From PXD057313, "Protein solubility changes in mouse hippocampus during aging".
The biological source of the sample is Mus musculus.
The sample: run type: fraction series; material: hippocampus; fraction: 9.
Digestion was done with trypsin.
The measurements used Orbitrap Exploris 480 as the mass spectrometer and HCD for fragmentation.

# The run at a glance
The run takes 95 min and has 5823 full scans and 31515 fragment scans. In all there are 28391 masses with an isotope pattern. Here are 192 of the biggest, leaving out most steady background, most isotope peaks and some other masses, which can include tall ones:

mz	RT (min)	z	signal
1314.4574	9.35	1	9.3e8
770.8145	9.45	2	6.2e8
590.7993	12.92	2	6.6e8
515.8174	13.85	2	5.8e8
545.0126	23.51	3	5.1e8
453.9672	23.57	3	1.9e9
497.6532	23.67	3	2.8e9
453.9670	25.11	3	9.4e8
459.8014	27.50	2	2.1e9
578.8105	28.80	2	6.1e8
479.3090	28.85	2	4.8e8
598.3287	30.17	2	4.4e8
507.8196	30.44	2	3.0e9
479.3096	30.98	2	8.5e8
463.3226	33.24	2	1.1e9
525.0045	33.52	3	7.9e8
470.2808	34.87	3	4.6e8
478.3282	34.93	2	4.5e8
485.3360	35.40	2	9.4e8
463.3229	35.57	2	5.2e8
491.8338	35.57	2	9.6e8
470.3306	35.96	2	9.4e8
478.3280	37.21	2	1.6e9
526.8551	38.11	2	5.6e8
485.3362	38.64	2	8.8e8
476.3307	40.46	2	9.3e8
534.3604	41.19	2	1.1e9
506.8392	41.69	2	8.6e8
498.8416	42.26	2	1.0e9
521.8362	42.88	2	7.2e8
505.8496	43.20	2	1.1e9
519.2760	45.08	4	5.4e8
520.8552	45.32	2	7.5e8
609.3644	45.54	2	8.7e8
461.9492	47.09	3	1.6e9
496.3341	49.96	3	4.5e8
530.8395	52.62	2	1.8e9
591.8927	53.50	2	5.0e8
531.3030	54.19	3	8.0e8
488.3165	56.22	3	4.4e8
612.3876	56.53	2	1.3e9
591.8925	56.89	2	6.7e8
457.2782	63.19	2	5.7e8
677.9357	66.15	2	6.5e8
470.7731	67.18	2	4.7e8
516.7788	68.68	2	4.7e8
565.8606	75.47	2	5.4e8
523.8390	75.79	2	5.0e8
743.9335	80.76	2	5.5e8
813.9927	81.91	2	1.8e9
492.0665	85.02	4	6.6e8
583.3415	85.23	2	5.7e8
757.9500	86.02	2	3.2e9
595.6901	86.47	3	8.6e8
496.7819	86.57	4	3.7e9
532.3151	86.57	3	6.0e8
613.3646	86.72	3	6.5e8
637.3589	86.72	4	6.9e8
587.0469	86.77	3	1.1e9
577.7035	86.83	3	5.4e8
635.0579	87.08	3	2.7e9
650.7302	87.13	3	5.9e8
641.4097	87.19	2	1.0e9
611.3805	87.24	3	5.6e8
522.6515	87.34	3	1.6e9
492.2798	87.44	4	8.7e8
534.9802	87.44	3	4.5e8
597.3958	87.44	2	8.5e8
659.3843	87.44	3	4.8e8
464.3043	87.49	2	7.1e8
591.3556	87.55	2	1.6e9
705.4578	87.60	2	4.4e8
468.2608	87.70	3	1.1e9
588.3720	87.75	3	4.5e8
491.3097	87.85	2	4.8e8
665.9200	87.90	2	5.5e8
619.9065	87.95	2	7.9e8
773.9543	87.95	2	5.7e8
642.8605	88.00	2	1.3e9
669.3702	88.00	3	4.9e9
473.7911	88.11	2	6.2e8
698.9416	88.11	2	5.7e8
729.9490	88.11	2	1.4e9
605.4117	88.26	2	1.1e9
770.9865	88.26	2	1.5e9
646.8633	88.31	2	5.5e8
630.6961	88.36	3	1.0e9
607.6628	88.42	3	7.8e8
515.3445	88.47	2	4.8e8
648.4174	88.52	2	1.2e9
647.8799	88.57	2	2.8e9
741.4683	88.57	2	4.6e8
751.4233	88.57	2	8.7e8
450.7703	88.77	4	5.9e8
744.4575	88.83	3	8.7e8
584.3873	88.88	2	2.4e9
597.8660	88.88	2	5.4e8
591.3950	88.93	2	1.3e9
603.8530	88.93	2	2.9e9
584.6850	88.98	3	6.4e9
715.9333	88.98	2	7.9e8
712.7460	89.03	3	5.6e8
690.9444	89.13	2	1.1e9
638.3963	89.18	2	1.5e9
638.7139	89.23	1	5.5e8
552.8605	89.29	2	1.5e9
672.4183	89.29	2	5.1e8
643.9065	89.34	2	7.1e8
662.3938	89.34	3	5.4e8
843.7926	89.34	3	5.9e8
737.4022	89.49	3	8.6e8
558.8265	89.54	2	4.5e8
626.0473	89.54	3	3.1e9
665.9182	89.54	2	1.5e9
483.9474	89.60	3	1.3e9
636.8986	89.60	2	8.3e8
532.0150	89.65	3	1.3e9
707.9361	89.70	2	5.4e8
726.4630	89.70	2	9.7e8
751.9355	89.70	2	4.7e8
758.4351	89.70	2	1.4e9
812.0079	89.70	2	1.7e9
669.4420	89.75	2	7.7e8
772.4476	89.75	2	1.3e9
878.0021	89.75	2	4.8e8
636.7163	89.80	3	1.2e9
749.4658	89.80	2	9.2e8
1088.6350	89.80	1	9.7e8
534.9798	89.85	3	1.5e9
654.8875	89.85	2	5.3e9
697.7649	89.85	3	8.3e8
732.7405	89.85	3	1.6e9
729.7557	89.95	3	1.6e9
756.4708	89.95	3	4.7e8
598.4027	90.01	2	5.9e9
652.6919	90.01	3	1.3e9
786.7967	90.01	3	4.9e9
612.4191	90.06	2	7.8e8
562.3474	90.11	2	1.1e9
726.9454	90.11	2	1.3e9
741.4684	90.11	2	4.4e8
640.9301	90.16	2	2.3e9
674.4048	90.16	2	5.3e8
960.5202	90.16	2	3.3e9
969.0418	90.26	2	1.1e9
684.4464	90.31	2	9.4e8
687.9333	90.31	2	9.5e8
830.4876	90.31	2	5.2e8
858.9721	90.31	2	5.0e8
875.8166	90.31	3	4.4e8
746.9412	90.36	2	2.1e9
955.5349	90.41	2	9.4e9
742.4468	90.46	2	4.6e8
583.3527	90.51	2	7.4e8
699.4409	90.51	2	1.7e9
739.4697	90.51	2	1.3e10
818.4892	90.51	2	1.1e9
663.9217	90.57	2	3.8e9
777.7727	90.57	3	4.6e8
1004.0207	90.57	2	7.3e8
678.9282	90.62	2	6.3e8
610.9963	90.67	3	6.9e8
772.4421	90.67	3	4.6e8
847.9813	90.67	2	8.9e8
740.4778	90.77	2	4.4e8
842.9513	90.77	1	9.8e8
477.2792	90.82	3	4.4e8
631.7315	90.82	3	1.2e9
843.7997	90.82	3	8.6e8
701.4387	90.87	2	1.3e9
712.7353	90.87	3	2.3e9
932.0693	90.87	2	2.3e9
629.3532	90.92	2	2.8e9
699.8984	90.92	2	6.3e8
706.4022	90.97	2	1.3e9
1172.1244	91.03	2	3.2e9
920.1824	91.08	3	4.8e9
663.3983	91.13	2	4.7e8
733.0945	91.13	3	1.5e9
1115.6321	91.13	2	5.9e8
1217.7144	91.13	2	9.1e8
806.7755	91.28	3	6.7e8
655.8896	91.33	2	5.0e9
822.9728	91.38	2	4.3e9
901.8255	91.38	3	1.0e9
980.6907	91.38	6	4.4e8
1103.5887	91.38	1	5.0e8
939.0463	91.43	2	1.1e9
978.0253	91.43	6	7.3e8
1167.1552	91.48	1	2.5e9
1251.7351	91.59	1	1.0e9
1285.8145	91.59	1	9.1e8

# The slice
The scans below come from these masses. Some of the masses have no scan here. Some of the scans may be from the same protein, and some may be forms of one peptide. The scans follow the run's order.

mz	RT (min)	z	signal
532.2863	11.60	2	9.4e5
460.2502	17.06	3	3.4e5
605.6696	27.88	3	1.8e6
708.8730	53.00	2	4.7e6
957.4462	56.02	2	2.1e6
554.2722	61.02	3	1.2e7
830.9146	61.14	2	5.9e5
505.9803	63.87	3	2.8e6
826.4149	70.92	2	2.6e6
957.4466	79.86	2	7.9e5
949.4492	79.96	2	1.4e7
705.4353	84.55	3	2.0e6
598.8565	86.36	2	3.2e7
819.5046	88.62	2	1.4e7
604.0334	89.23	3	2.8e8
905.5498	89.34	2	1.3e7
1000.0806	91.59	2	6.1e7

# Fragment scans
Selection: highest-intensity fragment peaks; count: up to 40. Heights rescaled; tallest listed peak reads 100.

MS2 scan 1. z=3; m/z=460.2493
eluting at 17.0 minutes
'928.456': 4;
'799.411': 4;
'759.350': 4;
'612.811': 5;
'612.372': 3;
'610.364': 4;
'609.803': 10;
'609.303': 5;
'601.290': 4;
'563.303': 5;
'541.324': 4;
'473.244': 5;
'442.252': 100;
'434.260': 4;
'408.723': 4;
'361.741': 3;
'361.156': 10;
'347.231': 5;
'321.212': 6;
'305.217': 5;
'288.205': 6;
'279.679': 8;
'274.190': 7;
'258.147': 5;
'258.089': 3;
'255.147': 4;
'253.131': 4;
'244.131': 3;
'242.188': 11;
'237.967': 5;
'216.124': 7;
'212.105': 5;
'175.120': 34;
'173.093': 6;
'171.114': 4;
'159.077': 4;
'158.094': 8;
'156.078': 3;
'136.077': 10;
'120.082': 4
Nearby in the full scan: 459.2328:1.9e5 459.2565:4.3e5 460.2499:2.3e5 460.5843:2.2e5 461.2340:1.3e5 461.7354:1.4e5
Sequence: [TMTpro]-EEEENRLR
Confidence: 90%
From: Protein FAM50A (Fam50a, Q9WV03) (or a close relative)
Ions assigned:
y1-NH3: 158.094
y1: 175.120
y4++: 279.679
y2: 288.205
tag ion: 305.217
y6++: 408.723
b1: 434.260
y7++: 473.244
y4-NH3: 541.324
b2: 563.303
y6-NH3: 799.411
y7-NH3: 928.456

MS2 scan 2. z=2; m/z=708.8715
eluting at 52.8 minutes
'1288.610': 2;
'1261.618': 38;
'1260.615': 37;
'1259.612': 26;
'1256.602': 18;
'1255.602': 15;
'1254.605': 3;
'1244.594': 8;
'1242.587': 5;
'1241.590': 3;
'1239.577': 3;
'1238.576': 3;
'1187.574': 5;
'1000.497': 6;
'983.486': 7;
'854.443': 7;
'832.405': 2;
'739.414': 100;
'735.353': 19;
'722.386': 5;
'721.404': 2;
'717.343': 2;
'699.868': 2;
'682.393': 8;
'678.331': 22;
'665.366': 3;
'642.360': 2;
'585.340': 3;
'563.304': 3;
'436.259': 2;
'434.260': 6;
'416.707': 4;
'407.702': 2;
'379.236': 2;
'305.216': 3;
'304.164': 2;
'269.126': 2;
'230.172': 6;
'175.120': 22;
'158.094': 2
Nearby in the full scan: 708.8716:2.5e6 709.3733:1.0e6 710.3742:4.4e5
Sequence: [TMTpro]-EEDGPPALER
Confidence: 99%
From: Inverted formin-2 (Inf2, Q0GNC1)
Ions assigned:
y1-NH3: 158.094
y1: 175.120
y2: 304.164
tag ion: 305.216
internal PPAL: 379.236
b1: 434.260
b2: 563.304
y5: 585.340
y6-NH3: 665.366
b3: 678.331
y6: 682.393
parent-H2O++: 699.868
b4-H2O: 717.343
y7-H2O: 721.404
y7-NH3: 722.386
b4: 735.353
y7: 739.414
b5: 832.405
y8: 854.443
y9: 983.486
b7: 1000.497

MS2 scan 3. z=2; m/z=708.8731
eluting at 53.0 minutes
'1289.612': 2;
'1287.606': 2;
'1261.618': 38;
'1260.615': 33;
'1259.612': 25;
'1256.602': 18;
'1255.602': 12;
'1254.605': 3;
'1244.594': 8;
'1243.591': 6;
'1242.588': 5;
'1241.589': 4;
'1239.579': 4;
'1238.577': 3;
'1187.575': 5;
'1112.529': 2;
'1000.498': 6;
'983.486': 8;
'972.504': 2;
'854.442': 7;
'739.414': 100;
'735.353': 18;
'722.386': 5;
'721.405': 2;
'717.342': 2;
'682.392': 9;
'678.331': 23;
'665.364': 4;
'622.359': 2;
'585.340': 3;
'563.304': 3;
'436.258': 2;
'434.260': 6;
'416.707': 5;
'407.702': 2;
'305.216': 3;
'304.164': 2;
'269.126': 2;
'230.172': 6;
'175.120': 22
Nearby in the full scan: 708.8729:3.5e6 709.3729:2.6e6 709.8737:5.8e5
The same precursor as scan 2 and at about the same time. Recurring here: scan 2's b7, y1, y2, y5, y6, y7, y8 and y9.
Sequence: [TMTpro]-EEDGPPALER
Confidence: 99%
From: Inverted formin-2 (Inf2, Q0GNC1)
Ions assigned:
y1: 175.120
y2: 304.164
tag ion: 305.216
b1: 434.260
b2: 563.304
y5: 585.340
y6-NH3: 665.364
b3: 678.331
y6: 682.392
b4-H2O: 717.342
y7-H2O: 721.405
y7-NH3: 722.386
b4: 735.353
y7: 739.414
y8: 854.442
a7: 972.504
y9: 983.486
b7: 1000.498

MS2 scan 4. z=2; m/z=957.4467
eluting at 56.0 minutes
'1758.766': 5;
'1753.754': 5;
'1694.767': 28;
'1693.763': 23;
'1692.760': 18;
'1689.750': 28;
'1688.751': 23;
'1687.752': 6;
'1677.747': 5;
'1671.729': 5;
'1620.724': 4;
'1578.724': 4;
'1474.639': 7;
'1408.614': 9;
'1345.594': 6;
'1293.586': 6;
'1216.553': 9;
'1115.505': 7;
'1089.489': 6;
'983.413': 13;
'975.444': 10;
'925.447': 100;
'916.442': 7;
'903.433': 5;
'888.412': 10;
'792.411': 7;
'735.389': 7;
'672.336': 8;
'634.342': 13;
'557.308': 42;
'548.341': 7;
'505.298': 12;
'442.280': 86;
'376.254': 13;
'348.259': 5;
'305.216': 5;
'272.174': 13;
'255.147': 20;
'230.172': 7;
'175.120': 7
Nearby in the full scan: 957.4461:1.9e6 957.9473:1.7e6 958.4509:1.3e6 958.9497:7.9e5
Sequence: [TMTpro]-AEETGM[Oxidation]SSEDDGLPR
Confidence: 99%
From: Capping protein inhibiting regulator of actin like (Cracdl, E9Q3M9)
Ions assigned:
y1: 175.120
y2-NH3: 255.147
y2: 272.174
tag ion: 305.216
a1: 348.259
b1: 376.254
y4: 442.280
b2: 505.298
y5: 557.308
b3: 634.342
y6: 672.336
b4: 735.389
b5: 792.411
y8: 888.412
parent-CH4SO++: 925.447
y9: 975.444
y11-CH4SO: 1115.505
y12-CH4SO: 1216.553
b10-CH4SO: 1293.586
y13-CH4SO: 1345.594
b11-CH4SO: 1408.614
y14-CH4SO: 1474.639
b13-CH4SO: 1578.724

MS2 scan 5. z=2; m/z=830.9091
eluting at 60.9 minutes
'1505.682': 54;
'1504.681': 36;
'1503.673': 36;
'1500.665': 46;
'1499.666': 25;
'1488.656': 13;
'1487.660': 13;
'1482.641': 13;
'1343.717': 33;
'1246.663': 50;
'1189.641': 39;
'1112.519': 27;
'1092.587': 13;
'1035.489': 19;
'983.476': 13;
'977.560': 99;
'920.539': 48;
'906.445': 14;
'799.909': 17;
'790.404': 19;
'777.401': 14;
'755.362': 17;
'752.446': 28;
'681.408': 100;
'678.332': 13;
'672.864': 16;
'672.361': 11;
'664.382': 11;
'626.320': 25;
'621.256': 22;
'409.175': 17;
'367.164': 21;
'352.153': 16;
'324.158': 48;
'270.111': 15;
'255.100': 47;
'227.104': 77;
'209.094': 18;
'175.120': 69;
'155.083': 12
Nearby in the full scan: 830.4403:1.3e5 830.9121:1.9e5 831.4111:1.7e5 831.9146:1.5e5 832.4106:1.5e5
Sequence: [TMTpro]-EDEVEEWQHR
Confidence: 90%
From: Ezrin (Ezr, P26040)
Ions assigned:
y1: 175.120
y4: 626.320
b3: 678.332
y5: 755.362
b4: 777.401
b5: 906.445
y7: 983.476
b6: 1035.489
y8: 1112.519

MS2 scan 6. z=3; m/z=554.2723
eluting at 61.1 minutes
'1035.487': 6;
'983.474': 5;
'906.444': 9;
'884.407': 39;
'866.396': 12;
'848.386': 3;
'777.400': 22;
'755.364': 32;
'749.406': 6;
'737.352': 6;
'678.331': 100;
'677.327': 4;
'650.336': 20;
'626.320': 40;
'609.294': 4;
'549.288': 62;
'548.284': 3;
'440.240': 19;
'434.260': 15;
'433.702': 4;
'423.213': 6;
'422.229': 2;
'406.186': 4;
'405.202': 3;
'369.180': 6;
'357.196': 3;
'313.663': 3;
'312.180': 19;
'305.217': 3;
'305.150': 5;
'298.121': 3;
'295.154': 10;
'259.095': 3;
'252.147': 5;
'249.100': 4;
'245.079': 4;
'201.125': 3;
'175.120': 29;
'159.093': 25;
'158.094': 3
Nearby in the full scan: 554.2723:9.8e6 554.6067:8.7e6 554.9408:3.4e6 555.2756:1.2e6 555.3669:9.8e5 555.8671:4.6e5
The same neutral mass as scan 5, in a different charge state and at about the same time. Shared peaks include that scan's b3, b4, b5, b6, y1, y4, y5 and y7.
Sequence: [TMTpro]-EDEVEEWQHR
Confidence: 99%
From: Ezrin (Ezr, P26040)
Ions assigned:
y1-NH3: 158.094
Imm-W: 159.093
y1: 175.120
internal DE: 245.079
internal EE: 259.095
y2-NH3: 295.154
y4-NH3++: 305.150
tag ion: 305.217
y2: 312.180
y4++: 313.663
y5-H2O++: 369.180
y3-H2O: 422.229
y3-NH3: 423.213
y6-H2O++: 433.702
b1: 434.260
y3: 440.240
b2: 549.288
y4-NH3: 609.294
y4: 626.320
a3: 650.336
b3: 678.331
y5-H2O: 737.352
a4: 749.406
y5: 755.364
b4: 777.400
y6-H2O: 866.396
y6: 884.407
b5: 906.444
y7: 983.474
b6: 1035.487

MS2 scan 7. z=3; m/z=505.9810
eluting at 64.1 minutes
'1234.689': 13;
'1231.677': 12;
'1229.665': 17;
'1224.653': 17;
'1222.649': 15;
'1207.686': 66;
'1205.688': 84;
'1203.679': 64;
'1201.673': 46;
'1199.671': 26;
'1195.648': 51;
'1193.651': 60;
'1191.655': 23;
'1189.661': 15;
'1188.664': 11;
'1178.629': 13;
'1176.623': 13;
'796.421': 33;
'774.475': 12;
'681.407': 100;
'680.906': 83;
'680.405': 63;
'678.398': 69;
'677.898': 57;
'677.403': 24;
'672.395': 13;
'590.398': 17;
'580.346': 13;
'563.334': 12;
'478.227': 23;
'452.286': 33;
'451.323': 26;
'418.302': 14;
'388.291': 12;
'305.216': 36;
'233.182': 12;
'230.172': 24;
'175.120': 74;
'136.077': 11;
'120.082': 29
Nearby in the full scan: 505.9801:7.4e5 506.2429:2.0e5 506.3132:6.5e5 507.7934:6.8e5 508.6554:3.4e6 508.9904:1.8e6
Sequence: [TMTpro]-FQSEIK[TMTpro]R
Confidence: 85%
Not ruled out: anything else (15%)
From: WD repeat and FYVE domain-containing protein 3 (Wdfy3, Q6VNB8)
Ions assigned:
Imm-F: 120.082
y1: 175.120
tag ion: 305.216
b1: 452.286
b2: 580.346
y2-NH3: 590.398
b4: 796.421

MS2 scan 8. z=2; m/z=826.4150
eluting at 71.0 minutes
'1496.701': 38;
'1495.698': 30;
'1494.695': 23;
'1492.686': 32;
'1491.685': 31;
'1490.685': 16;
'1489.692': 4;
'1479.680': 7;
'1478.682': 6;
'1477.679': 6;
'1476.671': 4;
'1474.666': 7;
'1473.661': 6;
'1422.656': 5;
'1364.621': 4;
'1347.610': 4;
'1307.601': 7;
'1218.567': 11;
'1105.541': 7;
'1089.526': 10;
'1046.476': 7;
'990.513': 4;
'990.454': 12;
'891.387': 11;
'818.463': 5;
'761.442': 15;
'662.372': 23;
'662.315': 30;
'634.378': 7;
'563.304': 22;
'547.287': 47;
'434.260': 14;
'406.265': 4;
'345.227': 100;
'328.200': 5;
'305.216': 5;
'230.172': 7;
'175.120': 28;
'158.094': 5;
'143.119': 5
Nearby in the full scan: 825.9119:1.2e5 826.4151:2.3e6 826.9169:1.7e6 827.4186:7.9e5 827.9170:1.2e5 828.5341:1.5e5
Sequence: [TMTpro]-EEVVGGDDSDGLR
Confidence: 99%
From: Transcriptional repressor protein YY1 (Yy1, Q00899)
Ions assigned:
y1-NH3: 158.094
y1: 175.120
tag ion: 305.216
y3-NH3: 328.200
y3: 345.227
a1: 406.265
b1: 434.260
y5: 547.287
b2: 563.304
a3: 634.378
y6: 662.315
b3: 662.372
b4: 761.442
b5: 818.463
y9: 891.387
y10: 990.454
b7: 990.513
y11: 1089.526
b8: 1105.541
y12: 1218.567
b10: 1307.601
b11: 1364.621

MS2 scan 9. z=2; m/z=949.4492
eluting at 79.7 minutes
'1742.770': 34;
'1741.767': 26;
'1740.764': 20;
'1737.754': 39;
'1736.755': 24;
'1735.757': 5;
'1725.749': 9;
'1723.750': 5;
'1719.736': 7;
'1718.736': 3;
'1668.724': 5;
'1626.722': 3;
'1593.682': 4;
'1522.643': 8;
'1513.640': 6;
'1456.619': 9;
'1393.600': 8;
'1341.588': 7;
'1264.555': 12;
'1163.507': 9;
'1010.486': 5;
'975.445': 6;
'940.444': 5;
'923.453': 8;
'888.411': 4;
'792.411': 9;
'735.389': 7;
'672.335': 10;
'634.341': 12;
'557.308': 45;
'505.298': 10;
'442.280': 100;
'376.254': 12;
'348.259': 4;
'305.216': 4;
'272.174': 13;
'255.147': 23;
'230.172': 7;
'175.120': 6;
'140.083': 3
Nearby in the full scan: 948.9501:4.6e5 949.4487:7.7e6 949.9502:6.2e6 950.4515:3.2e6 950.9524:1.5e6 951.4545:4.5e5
Relative to scan 4, the neutral mass is about 15.99 Da lighter. Shared peaks include that scan's b5, y1, y2, y4, y5, y6, y8 and y9.
Sequence: [TMTpro]-AEETGMSSEDDGLPR
Confidence: 99%
From: Capping protein inhibiting regulator of actin like (Cracdl, E9Q3M9)
Ions assigned:
y1: 175.120
y2-NH3: 255.147
y2: 272.174
tag ion: 305.216
a1: 348.259
b1: 376.254
y4: 442.280
b2: 505.298
y5: 557.308
b3: 634.341
y6: 672.335
b4: 735.389
b5: 792.411
y8: 888.411
b6: 923.453
parent-H2O++: 940.444
y9: 975.445
b7: 1010.486
y11: 1163.507
y12: 1264.555
b10: 1341.588
y13: 1393.600
b11: 1456.619
b12: 1513.640
y14: 1522.643
b13: 1626.722

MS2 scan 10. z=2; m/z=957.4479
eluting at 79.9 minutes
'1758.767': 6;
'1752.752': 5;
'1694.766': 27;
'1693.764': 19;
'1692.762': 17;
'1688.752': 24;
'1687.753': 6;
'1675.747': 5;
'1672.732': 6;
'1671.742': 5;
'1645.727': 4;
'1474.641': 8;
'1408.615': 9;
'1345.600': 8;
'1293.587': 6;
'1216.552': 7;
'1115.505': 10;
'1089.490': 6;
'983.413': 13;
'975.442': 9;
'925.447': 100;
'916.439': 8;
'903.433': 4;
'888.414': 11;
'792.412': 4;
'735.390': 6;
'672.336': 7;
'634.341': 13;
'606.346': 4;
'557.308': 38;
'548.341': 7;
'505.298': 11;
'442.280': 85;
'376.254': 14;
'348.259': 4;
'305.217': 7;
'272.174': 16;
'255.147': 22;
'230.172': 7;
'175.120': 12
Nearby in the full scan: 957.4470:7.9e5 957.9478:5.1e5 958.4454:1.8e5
Same precursor as scan 4, but 24 min later. Shared peaks include scan 4's b5, y1, y2, y4, y5, y6, y8 and y9.
Sequence: [TMTpro]-AEETGM[Oxidation]SSEDDGLPR
Confidence: 99%
From: Capping protein inhibiting regulator of actin like (Cracdl, E9Q3M9)
Ions assigned:
y1: 175.120
y2-NH3: 255.147
y2: 272.174
tag ion: 305.217
a1: 348.259
b1: 376.254
y4: 442.280
b2: 505.298
y5: 557.308
a3: 606.346
b3: 634.341
y6: 672.336
b4: 735.390
b5: 792.412
y8: 888.414
parent-CH4SO++: 925.447
y9: 975.442
y11-CH4SO: 1115.505
y12-CH4SO: 1216.552
b10-CH4SO: 1293.587
y13-CH4SO: 1345.600
b11-CH4SO: 1408.615
y14-CH4SO: 1474.641

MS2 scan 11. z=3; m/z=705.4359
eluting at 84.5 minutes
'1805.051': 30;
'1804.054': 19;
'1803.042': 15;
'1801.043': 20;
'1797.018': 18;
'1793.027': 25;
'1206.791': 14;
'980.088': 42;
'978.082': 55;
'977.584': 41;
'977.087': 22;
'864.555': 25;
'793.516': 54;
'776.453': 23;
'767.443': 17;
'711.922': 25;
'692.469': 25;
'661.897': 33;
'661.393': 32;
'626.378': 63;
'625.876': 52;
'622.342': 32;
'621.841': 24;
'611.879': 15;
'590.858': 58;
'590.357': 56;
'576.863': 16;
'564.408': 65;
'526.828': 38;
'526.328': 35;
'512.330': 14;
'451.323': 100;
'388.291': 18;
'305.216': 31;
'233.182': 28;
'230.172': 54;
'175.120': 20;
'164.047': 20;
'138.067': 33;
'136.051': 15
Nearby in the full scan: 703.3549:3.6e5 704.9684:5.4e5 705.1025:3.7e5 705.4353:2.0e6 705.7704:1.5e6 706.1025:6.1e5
Sequence: [TMTpro]-K[TMTpro]NAEQAATQLK[TMTpro]
Confidence: 99%
From: Kinectin (Ktn1, Q61595)
Ions assigned:
tag ion: 305.216
y1: 451.323
b4++: 526.328
b4++ isotope: 526.828
y2: 564.408
b5++: 590.357
b5++ isotope: 590.858
b6++: 625.876
b6++ isotope: 626.378
b7++: 661.393
b7++ isotope: 661.897
y3: 692.469
b8++: 711.922
b9-NH3++: 767.443
y4: 793.516
y5: 864.555

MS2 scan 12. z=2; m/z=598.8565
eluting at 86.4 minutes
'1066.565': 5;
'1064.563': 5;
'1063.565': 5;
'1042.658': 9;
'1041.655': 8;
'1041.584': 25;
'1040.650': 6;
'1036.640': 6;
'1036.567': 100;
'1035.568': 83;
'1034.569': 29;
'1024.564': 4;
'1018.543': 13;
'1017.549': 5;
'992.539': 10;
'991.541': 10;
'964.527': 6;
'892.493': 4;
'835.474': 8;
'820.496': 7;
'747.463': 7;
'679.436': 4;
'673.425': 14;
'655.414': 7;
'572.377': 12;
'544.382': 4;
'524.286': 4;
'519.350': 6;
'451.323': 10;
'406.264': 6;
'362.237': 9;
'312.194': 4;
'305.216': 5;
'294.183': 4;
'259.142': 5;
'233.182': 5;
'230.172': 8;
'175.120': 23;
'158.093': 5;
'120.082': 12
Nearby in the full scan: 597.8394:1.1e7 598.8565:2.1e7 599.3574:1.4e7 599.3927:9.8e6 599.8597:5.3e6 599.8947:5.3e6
Sequence: [TMTpro]-GPLTFTTR
Confidence: 99%
From: Myosin-14 (Myh14, Q6URW6)
Ions assigned:
Imm-F: 120.082
y1-NH3: 158.093
y1: 175.120
y2-NH3: 259.142
internal PLT-H2O: 294.183
tag ion: 305.216
internal PLT: 312.194
b1: 362.237
y4: 524.286
a3: 544.382
b3: 572.377
b4-H2O: 655.414
b4: 673.425
b5: 820.496
y7: 835.474

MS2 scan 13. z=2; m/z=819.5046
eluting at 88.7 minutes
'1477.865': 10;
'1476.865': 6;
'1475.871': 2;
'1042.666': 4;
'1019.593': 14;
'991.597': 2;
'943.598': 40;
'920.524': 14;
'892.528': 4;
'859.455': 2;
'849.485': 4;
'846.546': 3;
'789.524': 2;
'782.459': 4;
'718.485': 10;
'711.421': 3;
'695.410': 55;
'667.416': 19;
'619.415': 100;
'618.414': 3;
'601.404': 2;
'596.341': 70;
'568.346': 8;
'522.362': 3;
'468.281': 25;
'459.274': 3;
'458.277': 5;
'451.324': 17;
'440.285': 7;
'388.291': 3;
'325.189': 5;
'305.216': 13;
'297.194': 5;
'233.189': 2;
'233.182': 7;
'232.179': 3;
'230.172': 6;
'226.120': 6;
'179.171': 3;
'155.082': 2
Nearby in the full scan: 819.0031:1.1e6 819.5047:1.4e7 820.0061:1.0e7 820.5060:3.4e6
Sequence: [TMTpro]-YQVPGAVPAK[TMTpro]
Confidence: 99%
From: Phospholipase D1 (Pld1, Q9Z280)
Ions assigned:
internal PG: 155.082
internal PGA: 226.120
tag ion: 305.216
internal QVP: 325.189
a1: 440.285
y1: 451.324
b1: 468.281
y2: 522.362
a2: 568.346
b2: 596.341
y3-H2O: 601.404
y3: 619.415
a3: 667.416
b3: 695.410
y4: 718.485
y5: 789.524
y6: 846.546
b5: 849.485
a6: 892.528
b6: 920.524
y7: 943.598
a7: 991.597
b7: 1019.593
y8: 1042.666

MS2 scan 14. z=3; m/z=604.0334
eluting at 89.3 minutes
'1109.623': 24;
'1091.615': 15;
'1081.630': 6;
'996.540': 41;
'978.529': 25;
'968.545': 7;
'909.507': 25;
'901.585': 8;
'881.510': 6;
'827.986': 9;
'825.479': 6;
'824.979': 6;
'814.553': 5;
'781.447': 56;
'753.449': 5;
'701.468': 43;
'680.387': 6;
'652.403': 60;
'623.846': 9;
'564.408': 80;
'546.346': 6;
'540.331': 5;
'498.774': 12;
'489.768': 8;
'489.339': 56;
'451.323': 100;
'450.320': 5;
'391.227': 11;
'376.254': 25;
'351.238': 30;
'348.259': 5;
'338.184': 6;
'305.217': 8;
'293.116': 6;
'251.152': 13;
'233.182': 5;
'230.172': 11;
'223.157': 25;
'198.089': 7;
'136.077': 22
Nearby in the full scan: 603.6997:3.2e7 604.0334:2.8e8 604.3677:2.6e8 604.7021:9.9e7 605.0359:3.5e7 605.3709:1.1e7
Sequence: [TMTpro]-ALYEQSLHIK[TMTpro]
Confidence: 99%
From: COP9 signalosome complex subunit 2 (Cops2, P61202)
Ions assigned:
Imm-Y: 136.077
internal LH-CO: 223.157
internal LH: 251.152
internal YE: 293.116
tag ion: 305.217
internal SLH: 338.184
a1: 348.259
y3++: 351.238
b1: 376.254
y1: 451.323
b2: 489.339
y2: 564.408
b8++: 623.846
b3: 652.403
b9++: 680.387
y3: 701.468
a4: 753.449
b4: 781.447
y4: 814.553
a5: 881.510
y5: 901.585
b5: 909.507
a6: 968.545
b6-H2O: 978.529
b6: 996.540
a7: 1081.630
b7-H2O: 1091.615
b7: 1109.623

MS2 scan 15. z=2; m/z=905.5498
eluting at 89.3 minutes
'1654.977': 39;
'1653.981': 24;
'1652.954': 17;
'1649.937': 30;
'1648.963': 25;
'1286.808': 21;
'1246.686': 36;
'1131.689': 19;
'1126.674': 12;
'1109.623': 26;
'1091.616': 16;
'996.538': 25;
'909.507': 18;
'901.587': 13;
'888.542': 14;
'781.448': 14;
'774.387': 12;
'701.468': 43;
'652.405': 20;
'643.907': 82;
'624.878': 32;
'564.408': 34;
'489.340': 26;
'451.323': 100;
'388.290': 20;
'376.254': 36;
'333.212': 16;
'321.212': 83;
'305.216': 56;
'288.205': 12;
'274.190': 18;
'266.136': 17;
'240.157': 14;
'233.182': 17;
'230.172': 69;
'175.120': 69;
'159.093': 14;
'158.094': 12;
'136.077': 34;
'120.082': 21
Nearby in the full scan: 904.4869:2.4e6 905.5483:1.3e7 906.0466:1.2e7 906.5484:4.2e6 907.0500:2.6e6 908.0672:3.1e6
Same neutral mass as scan 14, in a different charge state and at about the same time. The peaks in common include scan 14's b4, b5, b6, b7, y1, y2, y3 and y5.
Sequence: [TMTpro]-ALYEQSLHIK[TMTpro]
Confidence: 99%
From: COP9 signalosome complex subunit 2 (Cops2, P61202)
Ions assigned:
Imm-Y: 136.077
tag ion: 305.216
b1: 376.254
y1: 451.323
b2: 489.340
y2: 564.408
b3: 652.405
y3: 701.468
b4: 781.448
y5: 901.587
b5: 909.507
b6: 996.538
b7-H2O: 1091.616
b7: 1109.623
b8: 1246.686

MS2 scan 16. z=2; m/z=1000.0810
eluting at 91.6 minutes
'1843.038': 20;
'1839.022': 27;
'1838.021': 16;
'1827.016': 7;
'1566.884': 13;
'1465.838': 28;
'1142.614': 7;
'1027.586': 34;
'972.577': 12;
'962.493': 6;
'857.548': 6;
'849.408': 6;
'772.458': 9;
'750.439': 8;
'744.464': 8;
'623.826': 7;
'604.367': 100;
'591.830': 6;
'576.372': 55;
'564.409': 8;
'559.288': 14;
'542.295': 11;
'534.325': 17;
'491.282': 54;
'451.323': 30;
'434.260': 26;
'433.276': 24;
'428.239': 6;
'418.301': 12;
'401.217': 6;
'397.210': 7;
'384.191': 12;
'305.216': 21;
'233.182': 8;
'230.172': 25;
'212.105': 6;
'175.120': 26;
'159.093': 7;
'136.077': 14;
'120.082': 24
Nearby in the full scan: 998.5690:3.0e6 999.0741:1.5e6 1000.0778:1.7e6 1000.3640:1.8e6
Sequence: [TMTpro]-QTPLIDLLLEASPER
Confidence: 99%
From: WD repeat and FYVE domain-containing protein 3 (Wdfy3, Q6VNB8)
Ions assigned:
y1: 175.120
tag ion: 305.216
y3-NH3: 384.191
y3: 401.217
b1: 433.276
b2: 534.325
y5: 559.288
b4: 744.464
b5: 857.548
b6: 972.577
y9: 1027.586
y10: 1142.614
y13: 1465.838
y14: 1566.884

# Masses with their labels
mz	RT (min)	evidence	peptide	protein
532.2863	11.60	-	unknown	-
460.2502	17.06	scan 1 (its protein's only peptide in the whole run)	[TMTpro]-EEEENRLR	Fam50a (or a close relative) (rests on one peptide)
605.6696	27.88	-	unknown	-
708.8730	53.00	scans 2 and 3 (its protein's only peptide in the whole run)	[TMTpro]-EEDGPPALER	Inf2 (rests on one peptide)
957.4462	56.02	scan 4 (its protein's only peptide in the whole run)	[TMTpro]-AEETGM[Oxidation]SSEDDGLPR	Cracdl (rests on one peptide)
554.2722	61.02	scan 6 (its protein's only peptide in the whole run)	[TMTpro]-EDEVEEWQHR	Ezr (rests on one peptide)
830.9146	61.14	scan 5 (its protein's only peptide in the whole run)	[TMTpro]-EDEVEEWQHR	Ezr (rests on one peptide)
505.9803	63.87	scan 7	[TMTpro]-FQSEIK[TMTpro]R	Wdfy3
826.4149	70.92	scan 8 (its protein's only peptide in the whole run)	[TMTpro]-EEVVGGDDSDGLR	Yy1 (rests on one peptide)
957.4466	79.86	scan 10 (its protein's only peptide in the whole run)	[TMTpro]-AEETGM[Oxidation]SSEDDGLPR	Cracdl (rests on one peptide)
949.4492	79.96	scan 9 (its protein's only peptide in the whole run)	[TMTpro]-AEETGMSSEDDGLPR	Cracdl (rests on one peptide)
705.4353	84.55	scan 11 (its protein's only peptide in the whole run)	[TMTpro]-K[TMTpro]NAEQAATQLK[TMTpro]	Ktn1 (rests on one peptide)
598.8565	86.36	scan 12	[TMTpro]-GPLTFTTR	Myh14
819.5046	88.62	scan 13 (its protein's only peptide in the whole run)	[TMTpro]-YQVPGAVPAK[TMTpro]	Pld1 (rests on one peptide)
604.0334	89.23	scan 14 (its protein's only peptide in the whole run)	[TMTpro]-ALYEQSLHIK[TMTpro]	Cops2 (rests on one peptide)
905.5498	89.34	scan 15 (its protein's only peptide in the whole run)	[TMTpro]-ALYEQSLHIK[TMTpro]	Cops2 (rests on one peptide)
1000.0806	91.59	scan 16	[TMTpro]-QTPLIDLLLEASPER	Wdfy3

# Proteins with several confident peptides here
- Scans 7 and 16: 2 peptides of WD repeat and FYVE domain-containing protein 3 (Wdfy3, Q6VNB8). These scans cover residues 1982-1996 and 3472-3478 of its 3508 residues.